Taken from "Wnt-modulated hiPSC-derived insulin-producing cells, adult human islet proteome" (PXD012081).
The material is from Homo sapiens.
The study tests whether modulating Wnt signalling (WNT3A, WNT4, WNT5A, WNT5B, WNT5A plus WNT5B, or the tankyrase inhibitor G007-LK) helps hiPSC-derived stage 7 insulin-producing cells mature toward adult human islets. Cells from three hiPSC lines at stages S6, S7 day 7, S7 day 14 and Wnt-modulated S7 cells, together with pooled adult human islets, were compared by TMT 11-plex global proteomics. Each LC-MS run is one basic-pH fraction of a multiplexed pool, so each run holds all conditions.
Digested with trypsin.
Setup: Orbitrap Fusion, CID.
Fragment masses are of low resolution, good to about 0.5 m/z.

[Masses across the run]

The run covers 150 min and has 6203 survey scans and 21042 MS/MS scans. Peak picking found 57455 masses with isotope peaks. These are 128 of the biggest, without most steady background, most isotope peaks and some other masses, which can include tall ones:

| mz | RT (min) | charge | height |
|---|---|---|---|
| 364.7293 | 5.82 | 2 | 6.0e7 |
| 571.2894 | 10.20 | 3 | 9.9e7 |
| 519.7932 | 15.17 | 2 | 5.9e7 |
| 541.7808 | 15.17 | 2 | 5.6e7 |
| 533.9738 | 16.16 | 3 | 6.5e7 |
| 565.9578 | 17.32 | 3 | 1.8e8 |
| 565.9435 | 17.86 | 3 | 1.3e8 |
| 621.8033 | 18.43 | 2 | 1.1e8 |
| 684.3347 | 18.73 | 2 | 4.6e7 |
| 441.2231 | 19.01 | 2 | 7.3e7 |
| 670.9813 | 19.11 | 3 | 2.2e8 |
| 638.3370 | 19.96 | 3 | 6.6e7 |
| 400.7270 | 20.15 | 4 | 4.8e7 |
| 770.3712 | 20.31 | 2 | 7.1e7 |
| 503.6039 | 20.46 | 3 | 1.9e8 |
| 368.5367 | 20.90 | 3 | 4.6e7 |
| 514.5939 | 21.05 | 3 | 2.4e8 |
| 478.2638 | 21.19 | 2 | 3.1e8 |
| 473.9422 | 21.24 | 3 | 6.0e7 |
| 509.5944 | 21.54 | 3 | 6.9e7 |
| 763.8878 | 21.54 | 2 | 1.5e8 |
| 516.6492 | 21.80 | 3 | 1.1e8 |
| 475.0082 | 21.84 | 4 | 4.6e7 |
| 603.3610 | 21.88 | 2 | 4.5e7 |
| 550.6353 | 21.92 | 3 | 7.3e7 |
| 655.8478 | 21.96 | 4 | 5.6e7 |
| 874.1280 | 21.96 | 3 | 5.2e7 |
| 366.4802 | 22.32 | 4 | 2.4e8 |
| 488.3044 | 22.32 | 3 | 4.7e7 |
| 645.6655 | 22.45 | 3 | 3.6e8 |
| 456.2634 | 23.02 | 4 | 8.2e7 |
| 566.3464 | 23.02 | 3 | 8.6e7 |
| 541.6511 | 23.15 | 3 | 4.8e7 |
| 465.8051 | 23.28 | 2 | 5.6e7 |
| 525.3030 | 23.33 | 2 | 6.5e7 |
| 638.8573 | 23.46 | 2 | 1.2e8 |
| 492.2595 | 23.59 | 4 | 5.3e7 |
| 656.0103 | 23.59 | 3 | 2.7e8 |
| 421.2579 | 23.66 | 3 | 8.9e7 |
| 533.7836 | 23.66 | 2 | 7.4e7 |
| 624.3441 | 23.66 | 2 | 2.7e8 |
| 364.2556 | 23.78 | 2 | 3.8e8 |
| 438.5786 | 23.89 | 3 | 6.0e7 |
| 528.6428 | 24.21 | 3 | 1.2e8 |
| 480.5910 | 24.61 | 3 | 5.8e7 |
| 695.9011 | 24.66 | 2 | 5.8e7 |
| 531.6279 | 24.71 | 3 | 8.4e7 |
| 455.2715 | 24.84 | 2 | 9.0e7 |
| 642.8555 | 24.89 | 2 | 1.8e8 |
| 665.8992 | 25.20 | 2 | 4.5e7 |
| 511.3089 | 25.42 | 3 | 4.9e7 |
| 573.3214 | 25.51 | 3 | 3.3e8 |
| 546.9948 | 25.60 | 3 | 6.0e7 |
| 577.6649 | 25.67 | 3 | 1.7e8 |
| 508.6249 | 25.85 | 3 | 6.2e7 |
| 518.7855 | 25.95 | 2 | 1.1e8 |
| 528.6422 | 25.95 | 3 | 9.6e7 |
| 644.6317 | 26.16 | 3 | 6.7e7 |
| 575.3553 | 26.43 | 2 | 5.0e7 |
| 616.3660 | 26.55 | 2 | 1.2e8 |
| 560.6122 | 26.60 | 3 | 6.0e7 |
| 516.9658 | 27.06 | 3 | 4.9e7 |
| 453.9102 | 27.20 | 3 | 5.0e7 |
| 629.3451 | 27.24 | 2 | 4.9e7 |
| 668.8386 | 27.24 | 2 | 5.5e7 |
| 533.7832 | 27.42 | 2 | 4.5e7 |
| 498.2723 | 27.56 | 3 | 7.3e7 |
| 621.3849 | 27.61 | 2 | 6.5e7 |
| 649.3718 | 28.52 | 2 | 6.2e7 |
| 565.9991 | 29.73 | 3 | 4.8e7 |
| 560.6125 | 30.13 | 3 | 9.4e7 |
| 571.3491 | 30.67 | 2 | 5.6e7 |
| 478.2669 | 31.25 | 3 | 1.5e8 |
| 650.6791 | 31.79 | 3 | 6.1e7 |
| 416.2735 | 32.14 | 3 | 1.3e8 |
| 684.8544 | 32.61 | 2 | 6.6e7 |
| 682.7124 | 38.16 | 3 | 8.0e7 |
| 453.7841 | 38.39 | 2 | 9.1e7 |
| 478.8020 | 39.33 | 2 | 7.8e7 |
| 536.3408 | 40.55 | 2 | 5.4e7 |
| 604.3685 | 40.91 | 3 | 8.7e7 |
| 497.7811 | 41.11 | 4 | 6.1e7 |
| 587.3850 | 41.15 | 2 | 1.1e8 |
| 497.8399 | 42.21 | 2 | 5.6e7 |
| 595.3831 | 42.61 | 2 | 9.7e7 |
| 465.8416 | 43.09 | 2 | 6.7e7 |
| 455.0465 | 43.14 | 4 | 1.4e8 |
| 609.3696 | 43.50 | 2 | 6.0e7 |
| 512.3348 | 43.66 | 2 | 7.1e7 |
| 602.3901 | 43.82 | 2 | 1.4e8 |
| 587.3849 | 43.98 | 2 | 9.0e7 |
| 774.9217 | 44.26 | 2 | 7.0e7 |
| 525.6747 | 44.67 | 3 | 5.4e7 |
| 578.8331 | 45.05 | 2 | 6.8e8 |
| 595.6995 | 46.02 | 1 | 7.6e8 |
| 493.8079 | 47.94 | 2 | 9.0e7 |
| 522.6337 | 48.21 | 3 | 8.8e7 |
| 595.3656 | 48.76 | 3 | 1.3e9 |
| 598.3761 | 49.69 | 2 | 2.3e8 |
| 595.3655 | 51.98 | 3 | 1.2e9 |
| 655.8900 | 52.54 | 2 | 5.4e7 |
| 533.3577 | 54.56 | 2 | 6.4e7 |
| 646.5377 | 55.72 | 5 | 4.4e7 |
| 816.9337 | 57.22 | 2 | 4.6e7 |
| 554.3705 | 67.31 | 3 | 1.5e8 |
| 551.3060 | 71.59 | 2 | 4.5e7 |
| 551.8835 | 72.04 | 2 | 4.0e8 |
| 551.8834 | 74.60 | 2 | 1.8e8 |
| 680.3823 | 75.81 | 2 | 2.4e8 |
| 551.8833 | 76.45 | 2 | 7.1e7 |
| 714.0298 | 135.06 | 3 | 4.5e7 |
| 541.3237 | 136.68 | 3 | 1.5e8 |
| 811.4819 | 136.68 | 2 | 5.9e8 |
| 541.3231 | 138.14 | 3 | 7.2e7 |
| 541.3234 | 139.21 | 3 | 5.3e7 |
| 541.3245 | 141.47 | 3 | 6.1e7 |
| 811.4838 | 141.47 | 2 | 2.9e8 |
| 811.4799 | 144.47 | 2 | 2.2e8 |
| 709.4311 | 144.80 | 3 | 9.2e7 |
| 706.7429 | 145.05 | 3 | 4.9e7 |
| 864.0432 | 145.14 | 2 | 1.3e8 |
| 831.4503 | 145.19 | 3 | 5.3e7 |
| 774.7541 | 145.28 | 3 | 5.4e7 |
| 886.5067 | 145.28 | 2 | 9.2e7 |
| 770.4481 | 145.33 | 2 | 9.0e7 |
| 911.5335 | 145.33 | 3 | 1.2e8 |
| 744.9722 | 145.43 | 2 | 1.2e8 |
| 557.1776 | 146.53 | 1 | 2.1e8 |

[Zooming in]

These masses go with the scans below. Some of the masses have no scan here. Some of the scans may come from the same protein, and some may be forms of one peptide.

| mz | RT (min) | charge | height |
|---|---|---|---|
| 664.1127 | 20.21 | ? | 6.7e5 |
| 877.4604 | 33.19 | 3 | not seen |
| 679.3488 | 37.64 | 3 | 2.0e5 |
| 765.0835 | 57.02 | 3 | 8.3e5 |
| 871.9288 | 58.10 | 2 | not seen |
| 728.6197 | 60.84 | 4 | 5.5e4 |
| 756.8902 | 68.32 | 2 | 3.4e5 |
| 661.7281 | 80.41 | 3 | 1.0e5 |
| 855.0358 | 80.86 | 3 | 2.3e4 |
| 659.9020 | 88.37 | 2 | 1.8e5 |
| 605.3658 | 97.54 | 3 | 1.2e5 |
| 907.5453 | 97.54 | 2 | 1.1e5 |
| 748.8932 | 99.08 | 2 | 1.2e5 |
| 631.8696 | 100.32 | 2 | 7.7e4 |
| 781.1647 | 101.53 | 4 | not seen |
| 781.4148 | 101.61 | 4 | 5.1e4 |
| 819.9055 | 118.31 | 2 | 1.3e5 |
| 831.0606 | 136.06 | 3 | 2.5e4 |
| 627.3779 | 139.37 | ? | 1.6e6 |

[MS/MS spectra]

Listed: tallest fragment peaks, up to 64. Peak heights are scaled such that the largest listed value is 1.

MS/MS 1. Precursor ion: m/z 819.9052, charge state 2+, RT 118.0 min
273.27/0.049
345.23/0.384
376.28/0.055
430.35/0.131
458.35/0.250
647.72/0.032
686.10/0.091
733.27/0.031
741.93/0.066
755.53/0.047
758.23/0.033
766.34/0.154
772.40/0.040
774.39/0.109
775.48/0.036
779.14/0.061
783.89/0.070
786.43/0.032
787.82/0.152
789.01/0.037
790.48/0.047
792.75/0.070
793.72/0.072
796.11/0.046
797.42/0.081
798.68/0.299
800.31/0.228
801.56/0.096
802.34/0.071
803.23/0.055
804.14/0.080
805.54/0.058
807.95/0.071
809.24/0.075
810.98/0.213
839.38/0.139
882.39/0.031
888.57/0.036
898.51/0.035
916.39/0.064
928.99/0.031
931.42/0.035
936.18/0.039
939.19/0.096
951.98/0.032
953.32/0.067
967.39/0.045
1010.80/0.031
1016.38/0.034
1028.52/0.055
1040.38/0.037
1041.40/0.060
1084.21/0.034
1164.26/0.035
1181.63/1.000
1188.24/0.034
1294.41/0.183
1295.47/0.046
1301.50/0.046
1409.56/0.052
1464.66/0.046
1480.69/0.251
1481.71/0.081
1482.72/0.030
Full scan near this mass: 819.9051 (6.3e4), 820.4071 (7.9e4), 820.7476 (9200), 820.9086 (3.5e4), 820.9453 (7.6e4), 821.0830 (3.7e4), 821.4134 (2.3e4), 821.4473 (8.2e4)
Proposed sequence: (tmt)-DIPMNPMC(cam)IYR
Probability: 99%
Protein: Antithrombin-III (SERPINC1, P01008)
Interpreted peaks: 345.23 -> b1; 430.35 -> a2; 458.35 -> b2; 686.10 -> b4; 772.40 -> a5; 800.31 -> b5; 810.98 -> prec-18^2; 839.38 -> y6; 953.32 -> y7; 1028.52 -> b7; 1181.63 -> y9; 1294.41 -> y10; 1295.47 -> y10+i; 1301.50 -> b9; 1464.66 -> b10

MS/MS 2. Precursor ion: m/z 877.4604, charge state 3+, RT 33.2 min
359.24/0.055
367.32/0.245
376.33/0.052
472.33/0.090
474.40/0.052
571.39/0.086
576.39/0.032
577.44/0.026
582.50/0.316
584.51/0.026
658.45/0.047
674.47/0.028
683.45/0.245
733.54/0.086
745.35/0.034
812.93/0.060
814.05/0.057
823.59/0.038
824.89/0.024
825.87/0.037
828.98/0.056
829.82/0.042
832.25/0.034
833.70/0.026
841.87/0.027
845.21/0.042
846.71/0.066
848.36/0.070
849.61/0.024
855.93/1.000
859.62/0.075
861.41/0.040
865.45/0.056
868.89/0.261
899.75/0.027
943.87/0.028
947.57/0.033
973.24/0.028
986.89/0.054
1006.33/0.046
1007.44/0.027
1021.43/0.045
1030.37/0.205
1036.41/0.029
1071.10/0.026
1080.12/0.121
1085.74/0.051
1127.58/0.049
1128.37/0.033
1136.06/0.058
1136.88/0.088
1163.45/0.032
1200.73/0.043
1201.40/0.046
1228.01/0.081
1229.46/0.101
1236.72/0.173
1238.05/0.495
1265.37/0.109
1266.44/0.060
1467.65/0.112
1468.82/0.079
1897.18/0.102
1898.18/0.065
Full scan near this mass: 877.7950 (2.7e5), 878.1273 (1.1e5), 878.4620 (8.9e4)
Proposed sequence: (tmt)-ELVSSSSSGSDSDSEVDK(tmt)K(tmt)
Probability: 99%
Protein: Activated RNA polymerase II transcriptional coactivator p15 (SUB1, P53999)
Interpreted peaks: 367.32 -> y2^2; 376.33 -> y1; 472.33 -> b2; 474.40 -> y4^2; 571.39 -> b3; 582.50 -> y6^2; 658.45 -> b4; 683.45 -> y8^2; 733.54 -> y2; 745.35 -> b5; 812.93 -> y11^2; 947.57 -> y4; 1030.37 -> y16^2; 1071.10 -> y17-18^2; 1080.12 -> y17^2; 1136.88 -> y18^2; 1467.65 -> b13; 1468.82 -> b13+i

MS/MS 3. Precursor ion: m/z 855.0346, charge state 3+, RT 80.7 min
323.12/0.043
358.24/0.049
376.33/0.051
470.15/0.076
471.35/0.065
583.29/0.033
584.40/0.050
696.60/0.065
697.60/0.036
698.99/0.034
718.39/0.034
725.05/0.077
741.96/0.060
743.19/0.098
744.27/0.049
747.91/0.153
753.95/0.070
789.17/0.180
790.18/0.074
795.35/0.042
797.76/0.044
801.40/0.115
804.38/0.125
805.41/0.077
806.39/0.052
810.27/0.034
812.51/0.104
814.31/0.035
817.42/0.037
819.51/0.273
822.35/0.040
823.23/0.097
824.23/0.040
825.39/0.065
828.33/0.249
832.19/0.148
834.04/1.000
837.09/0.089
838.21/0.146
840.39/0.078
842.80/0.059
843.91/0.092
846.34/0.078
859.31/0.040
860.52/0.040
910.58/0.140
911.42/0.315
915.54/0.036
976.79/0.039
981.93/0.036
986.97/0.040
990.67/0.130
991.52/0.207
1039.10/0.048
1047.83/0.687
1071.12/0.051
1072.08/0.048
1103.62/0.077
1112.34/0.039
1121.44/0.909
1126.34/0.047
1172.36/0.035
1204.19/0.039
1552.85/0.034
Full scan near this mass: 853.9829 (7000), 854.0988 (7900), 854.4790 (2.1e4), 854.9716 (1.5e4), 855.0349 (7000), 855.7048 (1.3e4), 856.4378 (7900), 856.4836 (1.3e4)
Proposed sequence: (tmt)-NTAAMVC(cam)SLENRDEC(cam)LM(ox)C(cam)GS
Probability: 90%
Protein: Ribonucleoside-diphosphate reductase large subunit (RRM1, P23921)
Interpreted peaks: 323.12 -> y3; 470.15 -> y4; 583.29 -> y5; 718.39 -> b5; 743.19 -> y6; 744.27 -> y6+i; 789.17 -> b12^2; 817.42 -> b6; 838.21 -> b13-17^2; 846.34 -> b13^2; 911.42 -> b14^2; 990.67 -> b15^2; 1047.83 -> b16^2; 1121.44 -> b17^2; 1126.34 -> y9-17

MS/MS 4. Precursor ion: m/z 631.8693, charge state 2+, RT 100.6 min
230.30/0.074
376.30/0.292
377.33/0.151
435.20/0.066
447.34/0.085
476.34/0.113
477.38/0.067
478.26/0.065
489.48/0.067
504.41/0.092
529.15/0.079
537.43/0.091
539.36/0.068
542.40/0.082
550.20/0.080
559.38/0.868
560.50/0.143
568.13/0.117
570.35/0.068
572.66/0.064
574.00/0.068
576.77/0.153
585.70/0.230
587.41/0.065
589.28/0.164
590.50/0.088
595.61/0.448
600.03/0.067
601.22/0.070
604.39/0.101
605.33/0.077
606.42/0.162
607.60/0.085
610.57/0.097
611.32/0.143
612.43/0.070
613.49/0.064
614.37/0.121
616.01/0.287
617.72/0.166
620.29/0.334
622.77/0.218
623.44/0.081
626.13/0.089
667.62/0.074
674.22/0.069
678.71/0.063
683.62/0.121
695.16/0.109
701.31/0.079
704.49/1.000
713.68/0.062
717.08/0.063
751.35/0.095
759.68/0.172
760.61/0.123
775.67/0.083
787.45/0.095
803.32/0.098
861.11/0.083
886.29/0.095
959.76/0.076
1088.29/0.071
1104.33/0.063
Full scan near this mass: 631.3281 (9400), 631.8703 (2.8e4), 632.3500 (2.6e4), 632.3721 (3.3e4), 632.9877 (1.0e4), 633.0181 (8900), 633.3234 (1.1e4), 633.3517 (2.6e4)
Proposed sequence: (tmt)-FVIDVGVER
Probability: 99%
Protein: Putative pre-mRNA-splicing factor ATP-dependent RNA helicase DHX32 (DHX32, Q7L7V1)
Interpreted peaks: 377.33 -> b1; 476.34 -> b2; 559.38 -> y5; 560.50 -> y5+i; 622.77 -> prec-18^2; 704.49 -> b4; 787.45 -> y7; 959.76 -> b7

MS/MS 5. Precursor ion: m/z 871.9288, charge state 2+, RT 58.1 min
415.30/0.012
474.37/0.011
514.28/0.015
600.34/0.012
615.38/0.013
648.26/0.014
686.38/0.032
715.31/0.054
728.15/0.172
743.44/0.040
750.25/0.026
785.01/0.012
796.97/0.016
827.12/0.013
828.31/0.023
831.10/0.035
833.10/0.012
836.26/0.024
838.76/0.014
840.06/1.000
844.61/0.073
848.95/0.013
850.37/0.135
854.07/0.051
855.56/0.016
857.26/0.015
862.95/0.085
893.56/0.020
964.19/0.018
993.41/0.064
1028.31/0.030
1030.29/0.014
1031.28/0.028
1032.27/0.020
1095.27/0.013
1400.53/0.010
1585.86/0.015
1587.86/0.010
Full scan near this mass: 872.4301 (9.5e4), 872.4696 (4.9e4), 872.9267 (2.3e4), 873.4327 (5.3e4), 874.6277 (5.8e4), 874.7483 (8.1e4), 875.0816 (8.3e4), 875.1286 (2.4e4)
Proposed sequence: (tmt)-LQEDYDM(ox)ESVLR
Probability: 90%
Protein: Serpin B9 (SERPINB9, P50453)
Interpreted peaks: 715.31 -> b4; 750.25 -> y6; 850.37 -> a5; 862.95 -> prec-18^2; 993.41 -> b6; 1028.31 -> y8

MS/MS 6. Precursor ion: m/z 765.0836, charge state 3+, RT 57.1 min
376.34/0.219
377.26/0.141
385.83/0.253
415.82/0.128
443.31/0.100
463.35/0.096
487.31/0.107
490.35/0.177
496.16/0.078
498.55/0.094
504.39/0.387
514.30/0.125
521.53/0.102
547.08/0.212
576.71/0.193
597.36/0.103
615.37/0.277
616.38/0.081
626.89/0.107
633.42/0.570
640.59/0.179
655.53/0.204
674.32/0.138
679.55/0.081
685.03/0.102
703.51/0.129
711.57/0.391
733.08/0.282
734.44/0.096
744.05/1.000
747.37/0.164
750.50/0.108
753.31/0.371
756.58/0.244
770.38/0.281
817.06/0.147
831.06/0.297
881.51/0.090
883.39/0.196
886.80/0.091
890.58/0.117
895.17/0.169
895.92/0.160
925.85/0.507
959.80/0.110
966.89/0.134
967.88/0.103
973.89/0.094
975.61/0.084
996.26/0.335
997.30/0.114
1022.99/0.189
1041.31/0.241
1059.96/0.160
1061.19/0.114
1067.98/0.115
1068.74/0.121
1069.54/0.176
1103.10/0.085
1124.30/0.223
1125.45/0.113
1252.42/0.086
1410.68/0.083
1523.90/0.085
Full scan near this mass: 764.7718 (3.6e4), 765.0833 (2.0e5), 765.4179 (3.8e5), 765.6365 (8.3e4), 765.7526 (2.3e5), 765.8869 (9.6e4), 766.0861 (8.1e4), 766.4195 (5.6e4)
Proposed sequence: (tmt)-NVATFYAQQGTLHEQK(tmt)
Probability: 99%
Protein: NEDD4-binding protein 2 (N4BP2, Q86UW6)
Interpreted peaks: 376.34 -> y1; 385.83 -> y4^2; 443.31 -> b2; 487.31 -> y2-17; 496.16 -> b3-18; 504.39 -> y2; 514.30 -> b3; 521.53 -> y7^2; 597.36 -> b4-18; 615.37 -> b4; 616.38 -> b4+i; 626.89 -> b9^2; 633.42 -> y3; 655.53 -> b10^2; 685.03 -> y10^2; 734.44 -> a5; 753.31 -> b12-18^2 or y4-17; 770.38 -> y4; 831.06 -> b13^2 or y12-18^2; 883.39 -> y5; 890.58 -> y13^2; 895.92 -> b14^2; 925.85 -> y14^2; 959.80 -> b15^2; 975.61 -> y15^2; 996.26 -> b7; 997.30 -> b7+i; 1410.68 -> b11; 1523.90 -> b12

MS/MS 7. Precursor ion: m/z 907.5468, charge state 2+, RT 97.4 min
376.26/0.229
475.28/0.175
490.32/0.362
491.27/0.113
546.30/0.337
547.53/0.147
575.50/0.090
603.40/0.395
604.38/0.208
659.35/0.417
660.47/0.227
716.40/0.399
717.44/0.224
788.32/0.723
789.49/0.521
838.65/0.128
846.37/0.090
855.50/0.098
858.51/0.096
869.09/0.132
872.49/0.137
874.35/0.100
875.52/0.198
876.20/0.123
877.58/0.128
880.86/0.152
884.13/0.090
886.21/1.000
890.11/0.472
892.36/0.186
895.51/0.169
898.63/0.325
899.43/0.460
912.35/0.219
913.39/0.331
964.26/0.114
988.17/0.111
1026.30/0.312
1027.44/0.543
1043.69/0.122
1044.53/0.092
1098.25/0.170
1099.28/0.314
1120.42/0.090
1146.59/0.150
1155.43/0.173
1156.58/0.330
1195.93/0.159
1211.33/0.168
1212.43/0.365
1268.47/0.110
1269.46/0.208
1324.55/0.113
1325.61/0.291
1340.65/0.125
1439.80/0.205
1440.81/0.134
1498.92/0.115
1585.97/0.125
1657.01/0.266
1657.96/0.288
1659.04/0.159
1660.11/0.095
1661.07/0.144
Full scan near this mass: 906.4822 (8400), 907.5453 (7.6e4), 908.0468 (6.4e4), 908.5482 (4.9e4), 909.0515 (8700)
Proposed sequence: (tmt)-SGTALENPVLLNK(tmt)
Probability: 99%
Protein: Ubiquitin-like modifier-activating enzyme ATG7 (ATG7, O95352)
Interpreted peaks: 376.26 -> y1; 475.28 -> b3; 490.32 -> y2; 491.27 -> y2+i; 546.30 -> b4; 603.40 -> y3; 604.38 -> y3+i; 659.35 -> b5; 660.47 -> b5+i; 716.40 -> y4; 717.44 -> y4+i; 788.32 -> b6; 895.51 -> y6-17; 898.63 -> prec-18^2; 899.43 -> prec-17^2; 1440.81 -> y11

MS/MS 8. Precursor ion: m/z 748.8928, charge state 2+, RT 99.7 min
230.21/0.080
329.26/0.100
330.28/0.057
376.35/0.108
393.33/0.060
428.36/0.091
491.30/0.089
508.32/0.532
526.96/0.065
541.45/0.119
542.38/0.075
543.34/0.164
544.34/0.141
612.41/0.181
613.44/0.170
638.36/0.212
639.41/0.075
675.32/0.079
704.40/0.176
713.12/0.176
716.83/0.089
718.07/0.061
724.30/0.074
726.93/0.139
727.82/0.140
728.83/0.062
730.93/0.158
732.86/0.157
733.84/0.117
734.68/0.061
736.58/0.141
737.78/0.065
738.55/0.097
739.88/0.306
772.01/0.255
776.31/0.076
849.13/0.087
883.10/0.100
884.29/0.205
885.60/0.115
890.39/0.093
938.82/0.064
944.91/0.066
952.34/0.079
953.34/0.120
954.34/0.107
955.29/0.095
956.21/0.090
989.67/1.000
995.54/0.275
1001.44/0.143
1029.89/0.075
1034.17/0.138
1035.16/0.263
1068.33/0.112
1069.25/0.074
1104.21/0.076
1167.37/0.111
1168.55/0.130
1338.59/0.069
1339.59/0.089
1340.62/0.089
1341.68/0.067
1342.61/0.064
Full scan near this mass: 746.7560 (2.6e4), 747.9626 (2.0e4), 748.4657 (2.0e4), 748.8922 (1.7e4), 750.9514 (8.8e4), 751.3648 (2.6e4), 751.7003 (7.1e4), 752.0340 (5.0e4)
Proposed sequence: (tmt)-YDPVWMTVTR
Probability: 90%
Protein: DNA repair protein complementing XP-C cells (XPC, Q01831)
Interpreted peaks: 393.33 -> b1; 508.32 -> b2; 704.40 -> b4; 739.88 -> prec-18^2; 776.31 -> y6-17; 890.39 -> b5; 989.67 -> y8

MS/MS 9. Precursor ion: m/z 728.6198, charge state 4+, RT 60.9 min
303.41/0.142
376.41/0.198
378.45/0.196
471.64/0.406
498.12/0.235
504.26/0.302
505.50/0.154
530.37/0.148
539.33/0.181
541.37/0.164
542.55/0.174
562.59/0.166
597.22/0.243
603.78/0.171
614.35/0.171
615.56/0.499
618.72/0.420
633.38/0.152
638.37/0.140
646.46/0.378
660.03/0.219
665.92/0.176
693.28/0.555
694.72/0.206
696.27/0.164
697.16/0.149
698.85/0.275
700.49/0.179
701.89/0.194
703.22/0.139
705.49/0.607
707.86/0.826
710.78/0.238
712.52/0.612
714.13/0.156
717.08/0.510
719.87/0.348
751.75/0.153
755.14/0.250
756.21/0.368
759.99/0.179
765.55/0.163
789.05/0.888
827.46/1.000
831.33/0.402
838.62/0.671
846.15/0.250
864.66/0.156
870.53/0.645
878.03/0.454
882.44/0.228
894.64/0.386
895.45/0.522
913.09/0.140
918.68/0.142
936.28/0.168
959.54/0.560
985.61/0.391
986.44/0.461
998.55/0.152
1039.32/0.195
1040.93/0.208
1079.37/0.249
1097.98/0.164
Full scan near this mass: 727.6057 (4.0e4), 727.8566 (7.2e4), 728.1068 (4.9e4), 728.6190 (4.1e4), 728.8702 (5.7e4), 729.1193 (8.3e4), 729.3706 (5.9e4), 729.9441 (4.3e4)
Proposed sequence: (tmt)-SDTIANYELVYK(tmt)DGEHGEEQR
Probability: 99%
Protein: Receptor-type tyrosine-protein phosphatase delta (PTPRD, P23468)
Interpreted peaks: 597.22 -> y13^3; 646.46 -> b4; 755.14 -> y6; 756.21 -> y17^3; 765.55 -> b16^3; 789.05 -> y11^2; 827.46 -> y19^3 or b18^3; 831.33 -> b6; 838.62 -> y12^2; 870.53 -> b19^3; 895.45 -> y13^2; 959.54 -> y14^2; 986.44 -> b13^2; 1039.32 -> y9-17; 1040.93 -> y15^2; 1079.37 -> b15^2; 1097.98 -> y16^2

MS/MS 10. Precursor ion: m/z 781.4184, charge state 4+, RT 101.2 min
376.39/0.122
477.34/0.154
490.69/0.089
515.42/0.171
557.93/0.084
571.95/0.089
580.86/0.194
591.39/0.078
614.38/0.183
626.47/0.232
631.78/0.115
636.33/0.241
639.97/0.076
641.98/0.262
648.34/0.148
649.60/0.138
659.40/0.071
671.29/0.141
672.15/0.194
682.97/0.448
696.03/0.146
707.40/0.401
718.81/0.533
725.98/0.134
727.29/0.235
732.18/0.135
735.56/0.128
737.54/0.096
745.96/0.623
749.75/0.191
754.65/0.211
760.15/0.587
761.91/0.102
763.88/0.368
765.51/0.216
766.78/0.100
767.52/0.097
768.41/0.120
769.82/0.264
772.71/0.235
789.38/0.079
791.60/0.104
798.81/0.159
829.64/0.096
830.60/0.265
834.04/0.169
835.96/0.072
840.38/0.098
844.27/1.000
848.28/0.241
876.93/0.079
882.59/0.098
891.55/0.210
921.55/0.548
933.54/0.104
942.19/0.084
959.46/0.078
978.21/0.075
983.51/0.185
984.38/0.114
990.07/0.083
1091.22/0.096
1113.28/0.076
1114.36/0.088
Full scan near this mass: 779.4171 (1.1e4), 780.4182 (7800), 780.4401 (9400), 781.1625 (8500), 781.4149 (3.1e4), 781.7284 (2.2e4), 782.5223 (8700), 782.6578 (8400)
Proposed sequence: (tmt)-ALK(tmt)EELQAAGGC(cam)PGPAGDTLLHC(cam)AAR as its M+1 isotope
Probability: 85%
Protein: Ankyrin repeat domain-containing protein 16 (ANKRD16, Q6P6B7)
Interpreted peaks: 477.34 -> y4; 515.42 -> b5^2; 571.95 -> b6^2; 614.38 -> y5; 707.40 -> b9^2; 718.81 -> y14^2; 727.29 -> y6; 735.56 -> b10^2 or y22-18^3; 763.88 -> b11^2; 789.38 -> y15-18^2; 840.38 -> y7; 844.27 -> b12^2; 1091.22 -> b18^2

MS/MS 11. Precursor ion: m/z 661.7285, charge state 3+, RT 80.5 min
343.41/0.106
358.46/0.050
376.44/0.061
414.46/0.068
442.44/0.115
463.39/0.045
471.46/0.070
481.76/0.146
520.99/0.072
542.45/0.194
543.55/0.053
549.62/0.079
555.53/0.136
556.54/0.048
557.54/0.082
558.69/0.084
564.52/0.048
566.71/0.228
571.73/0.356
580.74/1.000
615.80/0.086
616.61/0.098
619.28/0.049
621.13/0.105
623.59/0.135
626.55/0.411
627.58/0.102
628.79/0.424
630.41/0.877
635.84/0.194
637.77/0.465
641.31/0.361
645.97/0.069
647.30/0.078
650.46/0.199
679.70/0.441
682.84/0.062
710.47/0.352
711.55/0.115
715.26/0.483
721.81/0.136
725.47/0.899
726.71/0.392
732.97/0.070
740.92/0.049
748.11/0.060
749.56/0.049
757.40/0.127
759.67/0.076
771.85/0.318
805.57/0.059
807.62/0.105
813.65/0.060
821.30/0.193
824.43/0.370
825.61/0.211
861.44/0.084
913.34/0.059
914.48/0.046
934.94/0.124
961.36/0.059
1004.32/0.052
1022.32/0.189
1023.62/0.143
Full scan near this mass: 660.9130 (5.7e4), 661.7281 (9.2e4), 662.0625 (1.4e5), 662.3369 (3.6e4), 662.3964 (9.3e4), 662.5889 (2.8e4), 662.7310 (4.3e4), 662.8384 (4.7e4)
Proposed sequence: (tmt)-QLAPAPGGTHVVALVPAR
Probability: 99%
Protein: WD repeat-containing protein 81 (WDR81, Q562E7)
Interpreted peaks: 343.41 -> y3; 442.44 -> y4; 471.46 -> b2; 481.76 -> y9^2 or y15^3; 542.45 -> b3; 543.55 -> b3+i; 555.53 -> y5; 556.54 -> y5+i; 580.74 -> b10^2; 626.55 -> y6; 627.58 -> y6+i; 637.77 -> y13^2; 679.70 -> b12^2; 710.47 -> b5; 711.55 -> b5+i; 715.26 -> b13^2; 721.81 -> y15^2; 725.47 -> y7; 757.40 -> y16^2; 771.85 -> b14^2; 807.62 -> b6 or y8-17; 813.65 -> y17^2; 821.30 -> b15^2; 824.43 -> y8; 825.61 -> y8+i

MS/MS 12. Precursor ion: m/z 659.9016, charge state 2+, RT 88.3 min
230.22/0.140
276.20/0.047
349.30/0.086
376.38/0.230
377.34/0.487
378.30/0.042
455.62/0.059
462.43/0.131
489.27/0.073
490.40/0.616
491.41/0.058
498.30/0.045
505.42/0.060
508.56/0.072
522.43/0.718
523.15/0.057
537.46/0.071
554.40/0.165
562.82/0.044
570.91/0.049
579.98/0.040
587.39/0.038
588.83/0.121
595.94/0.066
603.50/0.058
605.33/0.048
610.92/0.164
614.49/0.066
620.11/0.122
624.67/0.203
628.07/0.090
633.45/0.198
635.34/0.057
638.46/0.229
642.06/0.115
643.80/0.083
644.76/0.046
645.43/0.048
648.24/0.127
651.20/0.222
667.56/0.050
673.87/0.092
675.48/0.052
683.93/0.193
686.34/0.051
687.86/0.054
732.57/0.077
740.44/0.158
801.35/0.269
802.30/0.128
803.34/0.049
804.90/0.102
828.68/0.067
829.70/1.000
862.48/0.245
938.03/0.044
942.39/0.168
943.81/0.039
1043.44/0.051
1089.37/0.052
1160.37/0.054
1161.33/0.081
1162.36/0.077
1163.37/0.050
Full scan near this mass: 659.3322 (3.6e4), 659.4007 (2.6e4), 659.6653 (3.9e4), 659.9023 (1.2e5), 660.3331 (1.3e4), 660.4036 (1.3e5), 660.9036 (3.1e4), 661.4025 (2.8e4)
Proposed sequence: (tmt)-ERVAQEK(tmt) as its M+1 isotope
Probability: 35%
Other candidates: (tmt)-M(ox)LGLPWK(tmt) (confidence 15%)
The evidence is split between these peptides.
Interpreted peaks for the leading candidate: 376.38 -> y1; 498.30 -> b2-17; 505.42 -> y2; 614.49 -> b3; 633.45 -> y3; 667.56 -> b4-18; 686.34 -> y4-18; 942.39 -> b6

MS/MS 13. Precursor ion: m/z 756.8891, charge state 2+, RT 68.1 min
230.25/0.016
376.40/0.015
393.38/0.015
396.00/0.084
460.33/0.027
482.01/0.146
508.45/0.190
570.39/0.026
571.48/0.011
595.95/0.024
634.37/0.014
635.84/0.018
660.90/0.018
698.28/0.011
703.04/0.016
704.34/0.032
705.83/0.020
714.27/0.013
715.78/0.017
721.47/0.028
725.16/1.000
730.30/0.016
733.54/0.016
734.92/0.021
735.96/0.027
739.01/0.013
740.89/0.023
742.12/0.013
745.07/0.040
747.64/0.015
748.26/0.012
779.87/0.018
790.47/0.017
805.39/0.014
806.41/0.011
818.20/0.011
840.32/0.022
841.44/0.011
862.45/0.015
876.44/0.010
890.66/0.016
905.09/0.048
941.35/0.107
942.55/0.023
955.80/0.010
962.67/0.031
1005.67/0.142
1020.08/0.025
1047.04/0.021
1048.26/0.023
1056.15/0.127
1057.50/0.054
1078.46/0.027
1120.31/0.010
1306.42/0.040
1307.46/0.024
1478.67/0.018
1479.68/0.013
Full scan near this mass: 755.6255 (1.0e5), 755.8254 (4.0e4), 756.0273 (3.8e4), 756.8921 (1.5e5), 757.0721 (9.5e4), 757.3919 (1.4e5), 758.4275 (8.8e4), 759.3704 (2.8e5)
Against scan 8, this peptide measures about 15.99 Da heavier. The peaks in common include that scan's b2 and b4. Shifted by that mass: scan 8's y8 to 1005.67.
Proposed sequence: (tmt)-YDPVWM(ox)TVTR
Probability: 90%
Protein: DNA repair protein complementing XP-C cells (XPC, Q01831)
Interpreted peaks: 508.45 -> b2; 704.34 -> b4; 1005.67 -> y8

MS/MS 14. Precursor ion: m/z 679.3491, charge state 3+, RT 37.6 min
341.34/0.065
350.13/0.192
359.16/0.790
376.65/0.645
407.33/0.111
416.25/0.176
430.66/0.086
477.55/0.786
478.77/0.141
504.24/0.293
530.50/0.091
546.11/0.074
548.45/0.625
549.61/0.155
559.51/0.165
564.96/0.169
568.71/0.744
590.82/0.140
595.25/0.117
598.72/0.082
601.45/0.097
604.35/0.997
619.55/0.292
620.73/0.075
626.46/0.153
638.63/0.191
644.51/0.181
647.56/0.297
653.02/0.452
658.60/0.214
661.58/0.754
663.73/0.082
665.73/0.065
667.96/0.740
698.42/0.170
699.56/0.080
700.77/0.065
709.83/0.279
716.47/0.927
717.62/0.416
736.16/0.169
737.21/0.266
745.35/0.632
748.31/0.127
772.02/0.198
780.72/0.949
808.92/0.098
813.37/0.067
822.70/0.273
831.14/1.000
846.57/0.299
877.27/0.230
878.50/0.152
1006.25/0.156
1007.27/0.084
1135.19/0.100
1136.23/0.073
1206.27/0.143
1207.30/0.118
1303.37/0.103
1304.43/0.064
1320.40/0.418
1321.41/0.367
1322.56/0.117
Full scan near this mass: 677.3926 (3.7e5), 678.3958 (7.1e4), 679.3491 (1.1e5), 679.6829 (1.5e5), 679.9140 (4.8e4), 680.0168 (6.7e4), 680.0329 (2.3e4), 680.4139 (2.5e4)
Proposed sequence: (tmt)-SSWASEEEANPAATK(tmt)
Probability: 99%
Protein: Huntingtin (HTT, P42858)
Interpreted peaks: 376.65 -> y1 or a2; 477.55 -> y2; 530.50 -> y3-18; 548.45 -> y3; 549.61 -> y3+i; 559.51 -> b8-18^2; 568.71 -> b8^2; 601.45 -> y4-18; 619.55 -> y4; 620.73 -> y4+i; 716.47 -> y5; 717.62 -> y5+i; 736.16 -> b12-18^2; 748.31 -> b5; 780.72 -> b13^2; 831.14 -> b14^2

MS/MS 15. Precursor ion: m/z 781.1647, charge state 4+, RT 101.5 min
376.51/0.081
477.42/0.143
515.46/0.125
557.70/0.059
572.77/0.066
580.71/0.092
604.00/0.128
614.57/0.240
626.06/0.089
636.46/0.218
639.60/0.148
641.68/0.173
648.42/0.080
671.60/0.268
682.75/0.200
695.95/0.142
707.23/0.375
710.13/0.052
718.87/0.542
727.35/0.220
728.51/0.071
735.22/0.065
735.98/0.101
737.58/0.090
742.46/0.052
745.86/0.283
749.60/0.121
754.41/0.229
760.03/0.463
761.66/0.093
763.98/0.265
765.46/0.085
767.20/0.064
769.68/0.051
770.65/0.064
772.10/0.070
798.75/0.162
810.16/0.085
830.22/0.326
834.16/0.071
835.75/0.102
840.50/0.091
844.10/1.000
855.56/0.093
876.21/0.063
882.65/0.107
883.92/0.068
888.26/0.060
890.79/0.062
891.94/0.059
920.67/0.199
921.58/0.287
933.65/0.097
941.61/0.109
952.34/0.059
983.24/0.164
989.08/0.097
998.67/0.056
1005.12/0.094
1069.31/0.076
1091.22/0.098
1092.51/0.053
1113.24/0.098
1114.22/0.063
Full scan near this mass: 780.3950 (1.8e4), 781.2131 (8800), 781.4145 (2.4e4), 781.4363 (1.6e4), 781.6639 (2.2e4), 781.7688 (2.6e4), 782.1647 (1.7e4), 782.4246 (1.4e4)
Proposed sequence: (tmt)-ALK(tmt)EELQAAGGC(cam)PGPAGDTLLHC(cam)AAR
Probability: 99%
Protein: Ankyrin repeat domain-containing protein 16 (ANKRD16, Q6P6B7)
Interpreted peaks: 477.42 -> y4; 515.46 -> b5^2; 557.70 -> y10^2; 614.57 -> y5; 641.68 -> y12^2; 671.60 -> b8^2; 707.23 -> b9^2; 727.35 -> y6; 728.51 -> y6+i; 763.98 -> b11^2; 798.75 -> y15^2; 840.50 -> y7; 844.10 -> b12^2; 855.56 -> y17^2; 941.61 -> y8; 1005.12 -> b16^2; 1091.22 -> b18^2

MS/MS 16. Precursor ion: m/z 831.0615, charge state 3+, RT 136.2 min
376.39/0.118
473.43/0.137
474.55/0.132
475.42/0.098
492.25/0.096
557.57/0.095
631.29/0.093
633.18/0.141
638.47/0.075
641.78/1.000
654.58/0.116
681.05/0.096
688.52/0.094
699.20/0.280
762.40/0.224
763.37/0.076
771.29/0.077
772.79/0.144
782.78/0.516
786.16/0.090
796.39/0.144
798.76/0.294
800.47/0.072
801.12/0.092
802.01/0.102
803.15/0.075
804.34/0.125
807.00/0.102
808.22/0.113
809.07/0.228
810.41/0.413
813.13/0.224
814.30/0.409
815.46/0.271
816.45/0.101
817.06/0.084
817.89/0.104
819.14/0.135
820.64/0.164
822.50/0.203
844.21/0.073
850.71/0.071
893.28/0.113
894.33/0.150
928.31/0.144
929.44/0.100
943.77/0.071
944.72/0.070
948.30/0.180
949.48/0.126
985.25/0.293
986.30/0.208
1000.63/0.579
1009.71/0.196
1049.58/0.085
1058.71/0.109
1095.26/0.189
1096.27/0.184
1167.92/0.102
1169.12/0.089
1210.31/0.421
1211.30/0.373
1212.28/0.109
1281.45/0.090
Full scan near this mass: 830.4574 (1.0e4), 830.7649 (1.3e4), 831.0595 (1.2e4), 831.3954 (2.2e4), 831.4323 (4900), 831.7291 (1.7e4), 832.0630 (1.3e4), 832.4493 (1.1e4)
Proposed sequence: (tmt)-C(cam)IQMWFDPAQGNPNEEVAR
Probability: 99%
Protein: Folate receptor alpha (FOLR1, P15328)
Interpreted peaks: 557.57 -> y10^2; 631.29 -> b3; 641.78 -> y12^2; 699.20 -> y6-18 or y13^2; 762.40 -> b4; 763.37 -> b4+i; 782.78 -> b11^2; 814.30 -> y7; 815.46 -> y7+i; 928.31 -> y8; 929.44 -> y8+i; 948.30 -> b5; 949.48 -> b5+i; 985.25 -> y9; 986.30 -> y9+i; 1000.63 -> b15-18^2; 1009.71 -> b15^2; 1095.26 -> b6; 1210.31 -> b7; 1211.30 -> b7+i; 1281.45 -> y12

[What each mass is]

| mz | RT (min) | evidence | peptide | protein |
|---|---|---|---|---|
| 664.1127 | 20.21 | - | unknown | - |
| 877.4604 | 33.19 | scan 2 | (tmt)-ELVSSSSSGSDSDSEVDK(tmt)K(tmt) | SUB1 |
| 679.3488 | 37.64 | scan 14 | (tmt)-SSWASEEEANPAATK(tmt) | HTT |
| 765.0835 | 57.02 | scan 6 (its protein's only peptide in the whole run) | (tmt)-NVATFYAQQGTLHEQK(tmt) | N4BP2 (rests on one peptide) |
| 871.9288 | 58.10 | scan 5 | (tmt)-LQEDYDM(ox)ESVLR | SERPINB9 |
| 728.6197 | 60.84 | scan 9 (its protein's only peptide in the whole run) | (tmt)-SDTIANYELVYK(tmt)DGEHGEEQR | PTPRD (rests on one peptide) |
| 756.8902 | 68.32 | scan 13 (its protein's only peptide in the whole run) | (tmt)-YDPVWM(ox)TVTR | XPC (rests on one peptide) |
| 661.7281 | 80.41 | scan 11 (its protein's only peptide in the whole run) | (tmt)-QLAPAPGGTHVVALVPAR | WDR81 (rests on one peptide) |
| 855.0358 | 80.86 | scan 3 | (tmt)-NTAAMVC(cam)SLENRDEC(cam)LM(ox)C(cam)GS | RRM1 |
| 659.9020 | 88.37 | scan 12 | (tmt)-ERVAQEK(tmt) as its M+1 isotope (only a guess) | - |
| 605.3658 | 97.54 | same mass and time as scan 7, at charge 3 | (tmt)-SGTALENPVLLNK(tmt) | ATG7 |
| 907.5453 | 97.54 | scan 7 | (tmt)-SGTALENPVLLNK(tmt) | ATG7 |
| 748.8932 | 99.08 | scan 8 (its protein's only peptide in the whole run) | (tmt)-YDPVWMTVTR | XPC (rests on one peptide) |
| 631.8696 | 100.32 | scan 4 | (tmt)-FVIDVGVER | DHX32 |
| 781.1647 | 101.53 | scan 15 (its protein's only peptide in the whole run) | (tmt)-ALK(tmt)EELQAAGGC(cam)PGPAGDTLLHC(cam)AAR | ANKRD16 (rests on one peptide) |
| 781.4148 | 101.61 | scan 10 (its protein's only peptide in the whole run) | (tmt)-ALK(tmt)EELQAAGGC(cam)PGPAGDTLLHC(cam)AAR as its M+1 isotope | ANKRD16 (rests on one peptide) |
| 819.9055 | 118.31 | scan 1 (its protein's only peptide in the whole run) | (tmt)-DIPMNPMC(cam)IYR | SERPINC1 (rests on one peptide) |
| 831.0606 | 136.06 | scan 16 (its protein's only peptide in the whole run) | (tmt)-C(cam)IQMWFDPAQGNPNEEVAR | FOLR1 (rests on one peptide) |
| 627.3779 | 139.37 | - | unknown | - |